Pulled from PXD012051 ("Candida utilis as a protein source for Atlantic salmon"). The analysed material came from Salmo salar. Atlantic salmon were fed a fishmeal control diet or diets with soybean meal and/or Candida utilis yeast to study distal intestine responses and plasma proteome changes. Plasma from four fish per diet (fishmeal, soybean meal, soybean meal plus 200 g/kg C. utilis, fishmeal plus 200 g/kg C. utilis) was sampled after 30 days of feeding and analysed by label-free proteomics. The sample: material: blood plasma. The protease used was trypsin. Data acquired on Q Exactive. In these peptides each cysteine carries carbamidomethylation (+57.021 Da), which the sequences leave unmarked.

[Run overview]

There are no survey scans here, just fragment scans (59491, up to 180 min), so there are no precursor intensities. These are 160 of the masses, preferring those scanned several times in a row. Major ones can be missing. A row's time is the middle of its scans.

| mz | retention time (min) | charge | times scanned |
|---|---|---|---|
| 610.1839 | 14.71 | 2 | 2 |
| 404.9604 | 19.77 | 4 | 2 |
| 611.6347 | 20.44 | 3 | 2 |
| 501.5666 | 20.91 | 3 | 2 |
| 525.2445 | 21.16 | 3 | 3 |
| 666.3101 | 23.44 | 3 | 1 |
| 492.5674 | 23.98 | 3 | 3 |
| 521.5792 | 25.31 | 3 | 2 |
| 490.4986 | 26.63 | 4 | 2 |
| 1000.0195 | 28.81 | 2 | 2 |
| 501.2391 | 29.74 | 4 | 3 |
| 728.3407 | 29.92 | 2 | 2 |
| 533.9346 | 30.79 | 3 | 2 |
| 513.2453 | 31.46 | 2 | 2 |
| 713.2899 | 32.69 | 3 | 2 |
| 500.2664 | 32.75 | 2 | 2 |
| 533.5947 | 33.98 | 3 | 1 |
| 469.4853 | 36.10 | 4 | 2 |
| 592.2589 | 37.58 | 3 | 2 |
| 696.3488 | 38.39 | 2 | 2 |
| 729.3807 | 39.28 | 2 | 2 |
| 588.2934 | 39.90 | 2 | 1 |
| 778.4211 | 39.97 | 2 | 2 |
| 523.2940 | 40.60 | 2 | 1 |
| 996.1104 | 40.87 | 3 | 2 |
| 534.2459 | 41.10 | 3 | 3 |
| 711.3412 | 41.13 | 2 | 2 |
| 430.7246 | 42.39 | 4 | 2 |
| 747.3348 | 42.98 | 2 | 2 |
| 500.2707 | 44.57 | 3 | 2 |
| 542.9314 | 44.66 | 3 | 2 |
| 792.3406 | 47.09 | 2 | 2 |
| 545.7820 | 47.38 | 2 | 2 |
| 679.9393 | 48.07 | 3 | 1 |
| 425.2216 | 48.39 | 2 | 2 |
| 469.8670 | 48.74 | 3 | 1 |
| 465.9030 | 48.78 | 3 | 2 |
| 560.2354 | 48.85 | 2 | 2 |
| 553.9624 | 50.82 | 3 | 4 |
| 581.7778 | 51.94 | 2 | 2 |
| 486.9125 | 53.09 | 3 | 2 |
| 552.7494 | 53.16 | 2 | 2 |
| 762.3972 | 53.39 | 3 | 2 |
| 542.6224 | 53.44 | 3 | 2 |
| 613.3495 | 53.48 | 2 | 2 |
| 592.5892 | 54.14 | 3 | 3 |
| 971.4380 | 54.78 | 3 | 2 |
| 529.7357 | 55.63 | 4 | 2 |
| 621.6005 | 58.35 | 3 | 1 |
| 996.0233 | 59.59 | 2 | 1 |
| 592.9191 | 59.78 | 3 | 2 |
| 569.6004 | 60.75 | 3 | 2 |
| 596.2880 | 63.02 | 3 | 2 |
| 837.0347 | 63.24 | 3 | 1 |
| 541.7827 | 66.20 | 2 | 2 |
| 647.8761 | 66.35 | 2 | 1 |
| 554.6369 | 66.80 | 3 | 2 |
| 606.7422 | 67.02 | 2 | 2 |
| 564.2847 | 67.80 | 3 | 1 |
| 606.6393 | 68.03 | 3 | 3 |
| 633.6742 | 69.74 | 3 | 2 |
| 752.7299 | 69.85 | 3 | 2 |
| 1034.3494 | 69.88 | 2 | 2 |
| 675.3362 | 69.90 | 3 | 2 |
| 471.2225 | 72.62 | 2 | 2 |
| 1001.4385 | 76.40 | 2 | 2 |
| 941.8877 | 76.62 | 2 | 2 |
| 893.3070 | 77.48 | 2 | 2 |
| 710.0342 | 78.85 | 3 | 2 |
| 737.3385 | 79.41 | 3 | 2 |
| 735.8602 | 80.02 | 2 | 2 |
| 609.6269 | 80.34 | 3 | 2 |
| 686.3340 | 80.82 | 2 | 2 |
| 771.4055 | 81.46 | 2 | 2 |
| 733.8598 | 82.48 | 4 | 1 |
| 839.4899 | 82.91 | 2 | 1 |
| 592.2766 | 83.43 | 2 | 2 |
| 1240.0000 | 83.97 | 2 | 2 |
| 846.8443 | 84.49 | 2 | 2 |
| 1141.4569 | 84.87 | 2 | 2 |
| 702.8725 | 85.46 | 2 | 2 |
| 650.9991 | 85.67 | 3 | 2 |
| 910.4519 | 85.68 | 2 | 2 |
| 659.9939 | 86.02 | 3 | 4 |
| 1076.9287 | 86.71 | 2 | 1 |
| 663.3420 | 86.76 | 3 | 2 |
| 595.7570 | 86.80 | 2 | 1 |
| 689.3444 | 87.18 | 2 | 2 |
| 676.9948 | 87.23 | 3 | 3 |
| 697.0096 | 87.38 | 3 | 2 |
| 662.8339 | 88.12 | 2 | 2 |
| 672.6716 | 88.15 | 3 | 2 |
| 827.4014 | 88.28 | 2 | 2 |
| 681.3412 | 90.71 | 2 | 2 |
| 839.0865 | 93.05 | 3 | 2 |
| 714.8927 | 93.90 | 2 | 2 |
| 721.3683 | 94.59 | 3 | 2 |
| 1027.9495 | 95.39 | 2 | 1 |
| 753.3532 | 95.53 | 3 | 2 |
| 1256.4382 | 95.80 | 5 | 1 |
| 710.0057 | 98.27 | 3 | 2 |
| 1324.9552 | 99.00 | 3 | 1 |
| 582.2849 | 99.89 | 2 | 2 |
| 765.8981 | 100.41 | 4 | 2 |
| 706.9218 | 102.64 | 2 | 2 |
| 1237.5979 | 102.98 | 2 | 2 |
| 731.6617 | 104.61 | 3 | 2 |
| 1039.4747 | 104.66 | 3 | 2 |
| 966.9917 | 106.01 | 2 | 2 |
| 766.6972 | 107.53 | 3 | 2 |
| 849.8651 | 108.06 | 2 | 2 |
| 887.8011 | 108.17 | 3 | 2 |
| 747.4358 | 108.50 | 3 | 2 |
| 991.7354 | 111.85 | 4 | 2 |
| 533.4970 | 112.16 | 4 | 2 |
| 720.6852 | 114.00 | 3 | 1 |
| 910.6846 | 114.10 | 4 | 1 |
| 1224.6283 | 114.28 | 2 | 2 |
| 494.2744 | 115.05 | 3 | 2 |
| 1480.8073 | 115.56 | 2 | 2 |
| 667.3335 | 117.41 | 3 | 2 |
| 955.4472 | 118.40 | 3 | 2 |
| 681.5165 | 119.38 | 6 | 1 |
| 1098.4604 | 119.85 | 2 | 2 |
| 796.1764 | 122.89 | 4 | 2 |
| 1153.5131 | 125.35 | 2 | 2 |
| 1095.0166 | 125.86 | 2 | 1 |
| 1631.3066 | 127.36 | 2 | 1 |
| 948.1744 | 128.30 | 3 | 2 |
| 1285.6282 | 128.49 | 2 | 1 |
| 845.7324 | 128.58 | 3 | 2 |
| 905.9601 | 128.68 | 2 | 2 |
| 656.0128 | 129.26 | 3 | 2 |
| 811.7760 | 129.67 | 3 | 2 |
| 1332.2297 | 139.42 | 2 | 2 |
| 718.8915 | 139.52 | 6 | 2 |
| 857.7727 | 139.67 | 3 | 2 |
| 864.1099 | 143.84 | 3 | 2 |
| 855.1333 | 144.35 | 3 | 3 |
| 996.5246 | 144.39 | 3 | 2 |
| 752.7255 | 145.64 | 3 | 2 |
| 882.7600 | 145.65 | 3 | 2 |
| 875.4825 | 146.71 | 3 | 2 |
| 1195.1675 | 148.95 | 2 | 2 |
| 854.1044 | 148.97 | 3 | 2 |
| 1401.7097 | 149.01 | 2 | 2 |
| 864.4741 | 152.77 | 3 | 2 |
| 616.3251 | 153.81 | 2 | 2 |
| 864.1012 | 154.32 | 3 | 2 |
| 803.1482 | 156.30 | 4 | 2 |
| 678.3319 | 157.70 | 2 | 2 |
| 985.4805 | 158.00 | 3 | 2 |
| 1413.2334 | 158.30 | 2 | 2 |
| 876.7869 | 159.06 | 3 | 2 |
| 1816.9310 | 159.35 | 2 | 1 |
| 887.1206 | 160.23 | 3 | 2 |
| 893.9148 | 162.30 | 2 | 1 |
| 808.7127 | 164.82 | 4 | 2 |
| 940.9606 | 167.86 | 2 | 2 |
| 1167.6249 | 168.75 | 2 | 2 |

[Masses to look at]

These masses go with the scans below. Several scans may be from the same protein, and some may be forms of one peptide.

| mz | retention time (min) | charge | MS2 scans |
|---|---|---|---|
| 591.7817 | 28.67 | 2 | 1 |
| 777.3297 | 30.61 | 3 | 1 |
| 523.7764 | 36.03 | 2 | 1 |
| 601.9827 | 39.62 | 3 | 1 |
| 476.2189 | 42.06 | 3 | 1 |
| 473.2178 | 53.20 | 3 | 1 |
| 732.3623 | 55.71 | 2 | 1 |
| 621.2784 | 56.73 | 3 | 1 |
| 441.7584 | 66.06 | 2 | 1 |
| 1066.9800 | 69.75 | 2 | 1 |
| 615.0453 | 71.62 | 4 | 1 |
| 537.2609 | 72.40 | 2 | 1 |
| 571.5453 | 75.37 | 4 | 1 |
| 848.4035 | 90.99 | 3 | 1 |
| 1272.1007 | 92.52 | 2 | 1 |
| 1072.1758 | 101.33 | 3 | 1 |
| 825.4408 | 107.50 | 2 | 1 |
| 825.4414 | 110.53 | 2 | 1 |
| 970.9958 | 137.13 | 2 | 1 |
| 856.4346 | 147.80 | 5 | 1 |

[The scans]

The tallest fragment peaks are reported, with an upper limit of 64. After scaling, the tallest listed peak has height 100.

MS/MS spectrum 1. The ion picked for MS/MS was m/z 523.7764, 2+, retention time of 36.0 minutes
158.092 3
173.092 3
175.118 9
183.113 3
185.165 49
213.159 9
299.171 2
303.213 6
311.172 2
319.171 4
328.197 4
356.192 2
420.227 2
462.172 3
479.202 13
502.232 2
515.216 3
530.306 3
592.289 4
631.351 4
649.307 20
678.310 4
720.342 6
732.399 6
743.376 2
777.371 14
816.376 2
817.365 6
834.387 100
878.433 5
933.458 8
Peptide: LVGGAGLCSGR - near certain, 99%
From: Scavenger receptor cysteine-rich type 1 protein M130 isoform X1 (LOC106570622, A0A1S3M5V7)
Matched peaks:
175.118  y1+
319.171  y3+
479.202  y4+
592.289  y5+
649.307  y6+
720.342  y7+
777.371  y8+
834.387  y9+
933.458  y10+
213.159  b2+
158.092  y1-NH3+
462.172  y4-NH3+
816.376  y9-H2O+
817.365  y9-NH3+
185.165  a2+
299.171  internal GAGL

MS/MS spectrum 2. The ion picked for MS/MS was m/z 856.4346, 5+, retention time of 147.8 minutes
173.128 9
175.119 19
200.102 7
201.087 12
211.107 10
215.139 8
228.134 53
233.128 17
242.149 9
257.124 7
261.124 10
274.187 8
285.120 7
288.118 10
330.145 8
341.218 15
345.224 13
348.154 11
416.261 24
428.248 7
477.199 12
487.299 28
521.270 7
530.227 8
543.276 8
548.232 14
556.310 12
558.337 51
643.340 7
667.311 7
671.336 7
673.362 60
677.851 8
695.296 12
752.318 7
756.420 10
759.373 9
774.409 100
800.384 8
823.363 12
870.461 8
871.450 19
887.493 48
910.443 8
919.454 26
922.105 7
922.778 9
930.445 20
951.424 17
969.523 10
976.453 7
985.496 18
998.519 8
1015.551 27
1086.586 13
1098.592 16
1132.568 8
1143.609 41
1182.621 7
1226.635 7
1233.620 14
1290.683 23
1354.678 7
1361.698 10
Peptide: unknown

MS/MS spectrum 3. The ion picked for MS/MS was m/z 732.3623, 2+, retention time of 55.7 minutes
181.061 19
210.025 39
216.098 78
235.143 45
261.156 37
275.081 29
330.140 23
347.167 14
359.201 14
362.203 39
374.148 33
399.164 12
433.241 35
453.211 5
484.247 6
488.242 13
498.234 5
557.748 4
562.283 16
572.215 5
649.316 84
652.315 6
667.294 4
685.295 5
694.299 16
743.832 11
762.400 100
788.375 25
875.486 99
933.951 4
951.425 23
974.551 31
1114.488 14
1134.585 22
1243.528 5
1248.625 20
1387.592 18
Peptide: SQNCVILSEATGGK - near certain, 99%
From: Tetranectin (LOC106570071, A0A1S3M3A1)
Matched peaks:
261.156  y3+
362.203  y4+
433.241  y5+
562.283  y6+
649.316  y7+
762.400  y8+
875.486  y9+
974.551  y10+
1134.585  y11+
1248.625  y12+
216.098  b2+
330.140  b3+
572.215  b5-NH3+
685.295  b6-NH3+
275.081  internal NC
374.148  internal NCV

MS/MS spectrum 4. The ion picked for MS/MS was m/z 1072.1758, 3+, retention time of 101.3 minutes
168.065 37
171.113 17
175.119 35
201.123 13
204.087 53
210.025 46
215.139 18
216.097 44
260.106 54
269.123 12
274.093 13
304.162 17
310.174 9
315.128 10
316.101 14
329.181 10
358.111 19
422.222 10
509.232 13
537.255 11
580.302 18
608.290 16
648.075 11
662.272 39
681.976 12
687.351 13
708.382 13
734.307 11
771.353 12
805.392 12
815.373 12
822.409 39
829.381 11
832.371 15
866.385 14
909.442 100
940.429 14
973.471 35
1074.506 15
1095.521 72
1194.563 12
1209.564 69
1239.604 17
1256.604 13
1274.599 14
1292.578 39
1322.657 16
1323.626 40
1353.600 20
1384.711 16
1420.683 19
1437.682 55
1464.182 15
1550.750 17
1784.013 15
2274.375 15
Peptide: ASQSSQLDRFGDAN[Deamidated]NAIDLNWSNQYLER isolated at M+1 - toss-up, 50% or ASQSSQLDRFGDANN[Deamidated]AIDLNWSNQYLER isolated at M+1 - long shot, 35% or anything else - long shot, 15%
From: Uncharacterized protein isoform X1 (LOC106605344, A0A1S3RWS0)
Matched peaks under the best match:
175.119  y1+
304.162  y2+
580.302  y4+
822.409  y6+
909.442  y7+
1095.521  y8+
1209.564  y9+
1322.657  y10+
1437.682  y11+
1550.750  y12+
1420.683  y24++
1464.182  y25++
973.471  b9+
1292.578  b12+
832.371  b16++
805.392  y6-NH3+
269.123  b3-H2O+
216.097  internal SQ
329.181  internal SQL

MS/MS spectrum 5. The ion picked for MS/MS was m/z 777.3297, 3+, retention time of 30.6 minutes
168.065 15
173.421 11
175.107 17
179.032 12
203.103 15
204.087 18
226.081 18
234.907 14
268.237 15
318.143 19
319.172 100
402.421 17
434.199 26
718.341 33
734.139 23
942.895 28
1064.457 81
Peptide: TTNQSSQYSHMGSSDNAVDGSR isolated at M+1 - very likely, 85% or anything else - long shot, 15%
From: Uncharacterized protein isoform X1 (LOC106605344, A0A1S3RWS0)
Matched peaks:
319.172  y3+
434.199  y4+
718.341  y7+
1064.457  y11+
942.895  y18++
203.103  b2+
175.107  a2+

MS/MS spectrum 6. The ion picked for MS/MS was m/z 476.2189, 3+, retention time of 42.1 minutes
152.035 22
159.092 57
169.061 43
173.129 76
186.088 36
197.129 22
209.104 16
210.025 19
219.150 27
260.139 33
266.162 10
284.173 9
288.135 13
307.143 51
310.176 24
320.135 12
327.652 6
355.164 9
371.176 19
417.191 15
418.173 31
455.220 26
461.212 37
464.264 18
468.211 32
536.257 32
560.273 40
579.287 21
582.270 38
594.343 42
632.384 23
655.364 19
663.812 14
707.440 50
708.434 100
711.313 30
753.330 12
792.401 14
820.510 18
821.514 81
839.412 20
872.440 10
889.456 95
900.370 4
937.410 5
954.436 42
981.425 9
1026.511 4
Peptide: GQTWDKEFQCK - near certain, 99%
From: Scavenger receptor cysteine-rich type 1 protein M130 isoform X1 (LOC106570622, A0A1S3M5V7)
Matched peaks:
307.143  y2+
582.270  y4+
711.313  y5+
839.412  y6+
954.436  y7+
186.088  b2+
417.191  y3-H2O+
418.173  y3-NH3+
937.410  y7-NH3+
169.061  b2-NH3+
159.092  imm(W)

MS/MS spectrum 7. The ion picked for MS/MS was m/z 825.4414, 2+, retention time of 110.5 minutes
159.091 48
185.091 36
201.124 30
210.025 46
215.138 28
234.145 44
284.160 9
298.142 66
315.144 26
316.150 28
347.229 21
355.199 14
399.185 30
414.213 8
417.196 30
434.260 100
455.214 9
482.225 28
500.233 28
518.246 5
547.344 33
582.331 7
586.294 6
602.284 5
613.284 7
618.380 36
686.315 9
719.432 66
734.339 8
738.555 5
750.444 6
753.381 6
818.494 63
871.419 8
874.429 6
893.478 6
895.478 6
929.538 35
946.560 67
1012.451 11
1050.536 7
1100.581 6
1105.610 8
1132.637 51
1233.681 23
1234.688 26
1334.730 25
Peptide: DSITTWQVTAISLSK - likely, 75% or anything else - long shot, 25%
Matched peaks:
234.145  y2+
347.229  y3+
434.260  y4+
547.344  y5+
618.380  y6+
719.432  y7+
818.494  y8+
946.560  y9+
1132.637  y10+
1233.681  y11+
1334.730  y12+
316.150  b3+
417.196  b4+
518.246  b5+
929.538  y9-NH3+
298.142  b3-H2O+
399.185  b4-H2O+
500.233  b5-H2O+
686.315  b6-H2O+
201.124  internal SI
215.138  internal IT
315.144  internal WQ
414.213  internal WQV
159.091  imm(W)
1234.688  y11+ 13C

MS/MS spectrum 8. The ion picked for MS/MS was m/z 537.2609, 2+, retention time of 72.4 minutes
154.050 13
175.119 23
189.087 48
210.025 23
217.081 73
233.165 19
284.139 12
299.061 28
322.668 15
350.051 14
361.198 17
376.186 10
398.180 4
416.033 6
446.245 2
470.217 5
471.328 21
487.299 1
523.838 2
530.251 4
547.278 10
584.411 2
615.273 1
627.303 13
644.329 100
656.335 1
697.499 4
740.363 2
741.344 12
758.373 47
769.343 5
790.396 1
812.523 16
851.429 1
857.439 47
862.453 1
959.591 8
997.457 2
Peptide: SEVNPWWR - near certain, 99%
From: Uncharacterized protein isoform X1 (LOC106605344, A0A1S3RWS0)
Matched peaks:
175.119  y1+
361.198  y2+
547.278  y3+
644.329  y4+
322.668  y4++
758.373  y5+
857.439  y6+
217.081  b2+
530.251  y3-NH3+
627.303  y4-NH3+
741.344  y5-NH3+
189.087  a2+
284.139  internal PW
398.180  internal NPW
470.217  internal PWW

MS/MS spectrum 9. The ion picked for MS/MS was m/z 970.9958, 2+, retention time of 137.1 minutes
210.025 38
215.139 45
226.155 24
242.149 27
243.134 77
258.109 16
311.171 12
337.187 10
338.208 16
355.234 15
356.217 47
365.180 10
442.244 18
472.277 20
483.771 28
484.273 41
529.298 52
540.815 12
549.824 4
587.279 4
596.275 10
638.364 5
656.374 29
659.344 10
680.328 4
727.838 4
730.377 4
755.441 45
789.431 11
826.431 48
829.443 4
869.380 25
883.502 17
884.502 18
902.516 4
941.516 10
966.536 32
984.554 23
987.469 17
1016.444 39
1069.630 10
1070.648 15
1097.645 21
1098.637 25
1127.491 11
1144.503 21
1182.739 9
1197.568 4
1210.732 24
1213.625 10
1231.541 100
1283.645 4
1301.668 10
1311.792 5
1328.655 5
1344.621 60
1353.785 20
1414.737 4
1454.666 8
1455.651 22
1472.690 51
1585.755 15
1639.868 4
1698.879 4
Peptide: ELLIQLSQFLCEEYR - near certain, 99%
From: Carboxypeptidase N catalytic chain isoform X1 (cpn1, A0ABM3DG83)
Matched peaks:
596.275  y4+
869.380  y6+
1016.444  y7+
1144.503  y8+
1231.541  y9+
1344.621  y10+
1472.690  y11+
1585.755  y12+
1698.879  y13+
243.134  b2+
356.217  b3+
1127.491  y8-NH3+
1454.666  y11-H2O+
1455.651  y11-NH3+
727.838  y11-H2O++
338.208  b3-H2O+
215.139  a2+
242.149  internal IQ
355.234  internal LIQ

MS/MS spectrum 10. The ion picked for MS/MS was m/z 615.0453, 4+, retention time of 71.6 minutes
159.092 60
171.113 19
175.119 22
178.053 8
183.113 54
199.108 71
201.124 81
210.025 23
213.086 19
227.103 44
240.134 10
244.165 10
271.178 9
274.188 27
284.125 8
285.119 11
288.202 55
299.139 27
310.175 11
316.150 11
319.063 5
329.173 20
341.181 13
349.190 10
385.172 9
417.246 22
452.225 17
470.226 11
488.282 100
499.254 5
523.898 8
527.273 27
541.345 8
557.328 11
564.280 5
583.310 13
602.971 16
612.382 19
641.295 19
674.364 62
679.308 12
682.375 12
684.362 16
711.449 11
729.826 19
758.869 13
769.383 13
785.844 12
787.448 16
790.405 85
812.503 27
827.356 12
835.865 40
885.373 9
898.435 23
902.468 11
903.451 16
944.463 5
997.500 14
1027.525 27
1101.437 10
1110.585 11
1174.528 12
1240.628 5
Peptide: TPADGKTDGQRDSEPDLWAELR - near certain, 99%
From: Scavenger receptor cysteine-rich type 1 protein M130 isoform X1 (LOC106570622, A0A1S3M5V7)
Matched peaks:
175.119  y1+
288.202  y2+
417.246  y3+
488.282  y4+
674.364  y5+
787.448  y6+
902.468  y7+
199.108  b2+
385.172  b4+
564.280  b11++
729.826  b14++
835.865  b16++
271.178  y2-NH3+
329.173  y5-NH3++
827.356  b16-NH3++
171.113  a2+
284.125  internal PAD
159.092  imm(W)

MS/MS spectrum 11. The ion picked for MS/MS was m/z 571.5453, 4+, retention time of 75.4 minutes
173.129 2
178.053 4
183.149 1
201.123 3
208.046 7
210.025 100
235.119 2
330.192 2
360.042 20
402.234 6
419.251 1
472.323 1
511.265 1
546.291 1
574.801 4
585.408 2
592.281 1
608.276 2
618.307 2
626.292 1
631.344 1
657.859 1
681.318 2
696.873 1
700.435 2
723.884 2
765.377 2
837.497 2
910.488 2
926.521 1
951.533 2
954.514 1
Peptide: HPLYDSQQSLYNHDIALLR - very likely, 90%
From: Coagulation factor IX (f9a, A0A1S3STQ4)
Matched peaks:
472.323  y4+
585.408  y5+
700.435  y6+
837.497  y7+
419.251  y7++
951.533  y8+
657.859  y11++
235.119  b2+
511.265  b4+
626.292  b5+
330.192  b3-H2O+
608.276  b5-H2O+

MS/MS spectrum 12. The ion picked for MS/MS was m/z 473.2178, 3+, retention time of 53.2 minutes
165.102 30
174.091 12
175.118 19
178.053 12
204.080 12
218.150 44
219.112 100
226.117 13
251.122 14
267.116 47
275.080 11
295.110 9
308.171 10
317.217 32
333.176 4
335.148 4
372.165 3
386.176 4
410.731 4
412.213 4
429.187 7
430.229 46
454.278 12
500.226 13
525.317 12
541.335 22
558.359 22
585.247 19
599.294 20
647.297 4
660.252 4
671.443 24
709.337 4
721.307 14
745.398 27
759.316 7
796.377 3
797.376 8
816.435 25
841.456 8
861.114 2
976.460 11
Peptide: YMFCAGYAHVAK - near certain, 99%
From: Coagulation factor IX (f9a, A0A1S3STQ4)
Matched peaks:
218.150  y2+
317.217  y3+
454.278  y4+
525.317  y5+
745.398  y7+
816.435  y8+
976.460  y9+
295.110  b2+
267.116  a2+
308.171  internal AHV
372.165  internal YAH
429.187  internal GYAH

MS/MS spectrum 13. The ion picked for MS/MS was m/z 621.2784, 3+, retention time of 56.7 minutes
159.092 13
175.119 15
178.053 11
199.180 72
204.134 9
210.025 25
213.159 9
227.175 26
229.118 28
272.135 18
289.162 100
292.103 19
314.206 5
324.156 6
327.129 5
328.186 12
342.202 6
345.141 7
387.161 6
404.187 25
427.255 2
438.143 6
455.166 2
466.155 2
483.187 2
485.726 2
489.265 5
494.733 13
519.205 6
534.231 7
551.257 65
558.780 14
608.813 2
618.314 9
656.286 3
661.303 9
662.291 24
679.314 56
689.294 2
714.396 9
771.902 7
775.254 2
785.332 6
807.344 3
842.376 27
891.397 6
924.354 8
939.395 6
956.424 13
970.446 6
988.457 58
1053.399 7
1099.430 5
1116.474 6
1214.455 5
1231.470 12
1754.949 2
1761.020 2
Peptide: no peptide assigned

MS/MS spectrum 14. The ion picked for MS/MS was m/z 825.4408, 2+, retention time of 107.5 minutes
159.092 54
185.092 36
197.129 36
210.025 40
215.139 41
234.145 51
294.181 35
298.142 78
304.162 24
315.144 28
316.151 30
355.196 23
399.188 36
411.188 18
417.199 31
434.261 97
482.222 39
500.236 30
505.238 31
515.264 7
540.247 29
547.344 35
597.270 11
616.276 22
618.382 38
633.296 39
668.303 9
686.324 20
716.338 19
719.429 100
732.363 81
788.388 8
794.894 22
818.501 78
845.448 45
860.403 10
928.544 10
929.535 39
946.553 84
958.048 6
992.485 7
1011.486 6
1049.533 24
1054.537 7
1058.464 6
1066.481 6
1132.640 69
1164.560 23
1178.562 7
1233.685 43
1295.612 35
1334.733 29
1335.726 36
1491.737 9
Peptide: DSITTWQVTAISLSK - likely, 75% or anything else - long shot, 25%
Matched peaks:
234.145  y2+
434.261  y4+
547.344  y5+
618.382  y6+
719.429  y7+
818.501  y8+
946.553  y9+
1132.640  y10+
1233.685  y11+
1334.733  y12+
316.151  b3+
417.199  b4+
928.544  y9-H2O+
929.535  y9-NH3+
298.142  b3-H2O+
399.188  b4-H2O+
500.236  b5-H2O+
197.129  internal IT-H2O
215.139  internal IT
315.144  internal WQ
515.264  internal TWQV
159.092  imm(W)
1335.726  y12+ 13C

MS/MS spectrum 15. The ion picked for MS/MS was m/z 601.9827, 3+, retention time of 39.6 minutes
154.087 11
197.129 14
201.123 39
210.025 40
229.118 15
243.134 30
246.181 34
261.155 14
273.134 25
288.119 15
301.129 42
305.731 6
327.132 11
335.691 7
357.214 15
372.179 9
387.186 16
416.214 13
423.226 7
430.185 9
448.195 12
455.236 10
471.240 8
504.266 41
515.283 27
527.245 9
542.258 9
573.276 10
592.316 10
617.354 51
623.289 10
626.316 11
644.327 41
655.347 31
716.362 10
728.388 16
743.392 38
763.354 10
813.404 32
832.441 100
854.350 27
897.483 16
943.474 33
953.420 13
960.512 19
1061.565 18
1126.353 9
Peptide: VEKSEAVTQSQLEEVK - near certain, 99%
From: Scavenger receptor cysteine-rich type 1 protein M130 isoform X1 (LOC106570622, A0A1S3M5V7)
Matched peaks:
246.181  y2+
504.266  y4+
617.354  y5+
832.441  y7+
960.512  y8+
1061.565  y9+
229.118  b2+
357.214  b3+
644.327  b6+
743.392  b7+
728.388  y6-NH3+
943.474  y8-NH3+
626.316  b6-H2O+
201.123  a2+
243.134  internal LE
288.119  internal SEA
372.179  internal LEE
387.186  internal SEAV
416.214  internal KSEA

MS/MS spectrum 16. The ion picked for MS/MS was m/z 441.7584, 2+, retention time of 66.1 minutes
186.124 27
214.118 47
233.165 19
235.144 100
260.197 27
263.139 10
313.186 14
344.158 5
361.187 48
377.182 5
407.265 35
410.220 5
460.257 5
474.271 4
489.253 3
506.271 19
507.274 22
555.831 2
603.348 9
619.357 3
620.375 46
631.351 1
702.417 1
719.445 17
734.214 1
Peptide: YVNVFLK - near certain, 99%
From: Uncharacterized protein isoform X1 (LOC106605344, A0A1S3RWS0)
Matched peaks:
260.197  y2+
407.265  y3+
620.375  y5+
719.445  y6+
263.139  b2+
377.182  b3+
603.348  y5-NH3+
702.417  y6-NH3+
235.144  a2+
186.124  internal VN-CO
214.118  internal VN
313.186  internal VNV
361.187  internal NVF
460.257  internal VNVF
474.271  internal NVFL

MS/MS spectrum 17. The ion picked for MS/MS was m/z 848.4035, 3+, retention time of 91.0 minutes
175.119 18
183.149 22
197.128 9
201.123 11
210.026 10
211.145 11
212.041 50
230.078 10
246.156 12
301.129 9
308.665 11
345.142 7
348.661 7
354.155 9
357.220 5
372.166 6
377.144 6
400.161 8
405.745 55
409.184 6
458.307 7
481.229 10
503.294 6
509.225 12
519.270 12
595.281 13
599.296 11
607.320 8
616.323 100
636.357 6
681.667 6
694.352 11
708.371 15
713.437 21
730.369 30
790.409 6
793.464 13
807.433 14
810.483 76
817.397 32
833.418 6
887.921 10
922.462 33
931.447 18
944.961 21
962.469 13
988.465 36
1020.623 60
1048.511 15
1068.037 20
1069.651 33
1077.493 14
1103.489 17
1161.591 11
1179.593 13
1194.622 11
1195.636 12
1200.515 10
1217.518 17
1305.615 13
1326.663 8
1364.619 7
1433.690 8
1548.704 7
Peptide: ISGAEIHVGDSLFNN[Deamidated]GNSNPLCAR - near certain, 98%
From: Uncharacterized protein isoform X1 (LOC106605344, A0A1S3RWS0)
Matched peaks:
175.119  y1+
246.156  y2+
519.270  y4+
616.323  y5+
308.665  y5++
730.369  y6+
817.397  y7+
931.447  y8+
988.465  y9+
1103.489  y10+
1217.518  y11+
1364.619  y12+
201.123  b2+
708.371  b7+
807.433  b8+
1179.593  b12+
1326.663  b13+
599.296  y5-NH3+
1200.515  y11-NH3+
1048.511  b11-H2O+
1161.591  b12-H2O+
345.142  internal SGAE
377.144  internal FNN[Deamidated]
409.184  internal HVGD

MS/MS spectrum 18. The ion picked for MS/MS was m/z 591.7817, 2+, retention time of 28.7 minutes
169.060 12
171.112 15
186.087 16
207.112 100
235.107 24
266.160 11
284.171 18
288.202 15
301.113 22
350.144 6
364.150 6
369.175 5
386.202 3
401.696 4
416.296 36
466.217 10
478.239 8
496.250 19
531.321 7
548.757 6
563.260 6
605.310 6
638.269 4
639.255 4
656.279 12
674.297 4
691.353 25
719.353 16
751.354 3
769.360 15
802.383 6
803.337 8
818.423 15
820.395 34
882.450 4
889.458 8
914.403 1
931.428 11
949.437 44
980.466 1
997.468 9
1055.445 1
Peptide: GQDILCPDHK - near certain, 99%
From: Uncharacterized protein isoform X1 (LOC106605344, A0A1S3RWS0)
Matched peaks:
284.171  y2+
496.250  y4+
656.279  y5+
769.360  y6+
882.450  y7+
997.468  y8+
186.087  b2+
301.113  b3+
266.160  y2-H2O+
478.239  y4-H2O+
638.269  y5-H2O+
639.255  y5-NH3+
751.354  y6-H2O+
169.060  b2-NH3+
350.144  internal PDH

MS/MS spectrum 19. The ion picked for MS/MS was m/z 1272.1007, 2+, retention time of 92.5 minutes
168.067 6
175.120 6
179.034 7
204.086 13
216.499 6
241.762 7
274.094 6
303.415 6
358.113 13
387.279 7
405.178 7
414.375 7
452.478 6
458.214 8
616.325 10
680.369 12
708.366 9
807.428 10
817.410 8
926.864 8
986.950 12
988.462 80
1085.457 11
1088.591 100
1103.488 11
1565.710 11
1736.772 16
Same neutral mass as scan 17, in a different charge state, but 2 min later. Recurring here: scan 17's b7+, b8+, y1+, y5+, y7+, y9+ and y10+.
Peptide: ISGAEIHVGDSLFNN[Deamidated]GNSNPLCAR - very likely, 90%
From: Uncharacterized protein isoform X1 (LOC106605344, A0A1S3RWS0)
Matched peaks:
175.120  y1+
616.325  y5+
817.410  y7+
988.462  y9+
1103.488  y10+
1736.772  y16+
986.950  y18++
708.366  b7+
807.428  b8+
680.369  a7+

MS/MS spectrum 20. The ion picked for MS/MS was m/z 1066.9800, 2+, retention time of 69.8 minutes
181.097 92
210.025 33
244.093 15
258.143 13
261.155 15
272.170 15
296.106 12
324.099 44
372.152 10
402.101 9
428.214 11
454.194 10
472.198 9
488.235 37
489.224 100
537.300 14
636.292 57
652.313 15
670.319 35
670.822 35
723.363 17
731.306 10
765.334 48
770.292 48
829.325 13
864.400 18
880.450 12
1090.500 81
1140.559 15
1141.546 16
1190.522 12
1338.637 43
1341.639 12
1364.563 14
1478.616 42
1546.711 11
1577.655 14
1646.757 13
Peptide: LAQDQVNCNPEVEFPCGR - near certain, 99%
From: Coagulation factor IX (f9a, A0A1S3STQ4)
Matched peaks:
489.224  y4+
636.292  y5+
765.334  y6+
864.400  y7+
1090.500  y9+
1364.563  y11+
1478.616  y12+
428.214  b4+
472.198  y4-NH3+
372.152  internal QDQ

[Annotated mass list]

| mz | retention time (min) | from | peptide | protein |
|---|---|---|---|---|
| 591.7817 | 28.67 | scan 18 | GQDILCPDHK | Uncharacterized protein isoform X1 (A0A1S3RWS0) |
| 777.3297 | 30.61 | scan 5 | TTNQSSQYSHMGSSDNAVDGSR isolated at M+1 | Uncharacterized protein isoform X1 (A0A1S3RWS0) |
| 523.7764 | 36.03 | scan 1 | LVGGAGLCSGR | Scavenger receptor cysteine-rich type 1 protein M130 isoform X1 (A0A1S3M5V7) |
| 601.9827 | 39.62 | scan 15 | VEKSEAVTQSQLEEVK | Scavenger receptor cysteine-rich type 1 protein M130 isoform X1 (A0A1S3M5V7) |
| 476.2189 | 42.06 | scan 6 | GQTWDKEFQCK | Scavenger receptor cysteine-rich type 1 protein M130 isoform X1 (A0A1S3M5V7) |
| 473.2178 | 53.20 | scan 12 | YMFCAGYAHVAK | f9a |
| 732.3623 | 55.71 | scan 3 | SQNCVILSEATGGK | Tetranectin (A0A1S3M3A1) |
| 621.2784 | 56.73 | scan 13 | unassigned | - |
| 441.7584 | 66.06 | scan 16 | YVNVFLK | Uncharacterized protein isoform X1 (A0A1S3RWS0) |
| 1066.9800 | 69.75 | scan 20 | LAQDQVNCNPEVEFPCGR | f9a |
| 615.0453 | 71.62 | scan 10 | TPADGKTDGQRDSEPDLWAELR | Scavenger receptor cysteine-rich type 1 protein M130 isoform X1 (A0A1S3M5V7) |
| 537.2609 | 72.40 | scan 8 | SEVNPWWR | Uncharacterized protein isoform X1 (A0A1S3RWS0) |
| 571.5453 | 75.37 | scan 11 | HPLYDSQQSLYNHDIALLR | f9a |
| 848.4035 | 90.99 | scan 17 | ISGAEIHVGDSLFNN[Deamidated]GNSNPLCAR | Uncharacterized protein isoform X1 (A0A1S3RWS0) |
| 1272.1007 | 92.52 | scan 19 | ISGAEIHVGDSLFNN[Deamidated]GNSNPLCAR | Uncharacterized protein isoform X1 (A0A1S3RWS0) |
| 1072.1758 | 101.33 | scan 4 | ASQSSQLDRFGDAN[Deamidated]NAIDLNWSNQYLER isolated at M+1 (uncertain) | Uncharacterized protein isoform X1 (A0A1S3RWS0) |
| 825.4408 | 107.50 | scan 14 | DSITTWQVTAISLSK (uncertain) | - |
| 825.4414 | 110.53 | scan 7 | DSITTWQVTAISLSK (uncertain) | - |
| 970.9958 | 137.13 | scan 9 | ELLIQLSQFLCEEYR | cpn1 |
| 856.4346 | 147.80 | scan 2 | unassigned | - |

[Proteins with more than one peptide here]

- Scans 1, 6, 10 and 15: 4 peptides of Scavenger receptor cysteine-rich type 1 protein M130 isoform X1 (LOC106570622, A0A1S3M5V7). These scans cover residues 47-68, 83-98, 331-341 and 388-398 of its 527 residues.
- Scans 4, 5, 8, 16, 17, 18 and 19: 6 peptides of Uncharacterized protein isoform X1 (LOC106605344, A0A1S3RWS0). These scans cover residues 140-146, 192-213, 227-234, 346-355, 367-394 and 433-456 of its 530 residues.
- Scans 11, 12 and 20: 3 peptides of Coagulation factor IX (f9a, A0A1S3STQ4). These scans cover residues 180-197, 326-344 and 418-429 of its 496 residues.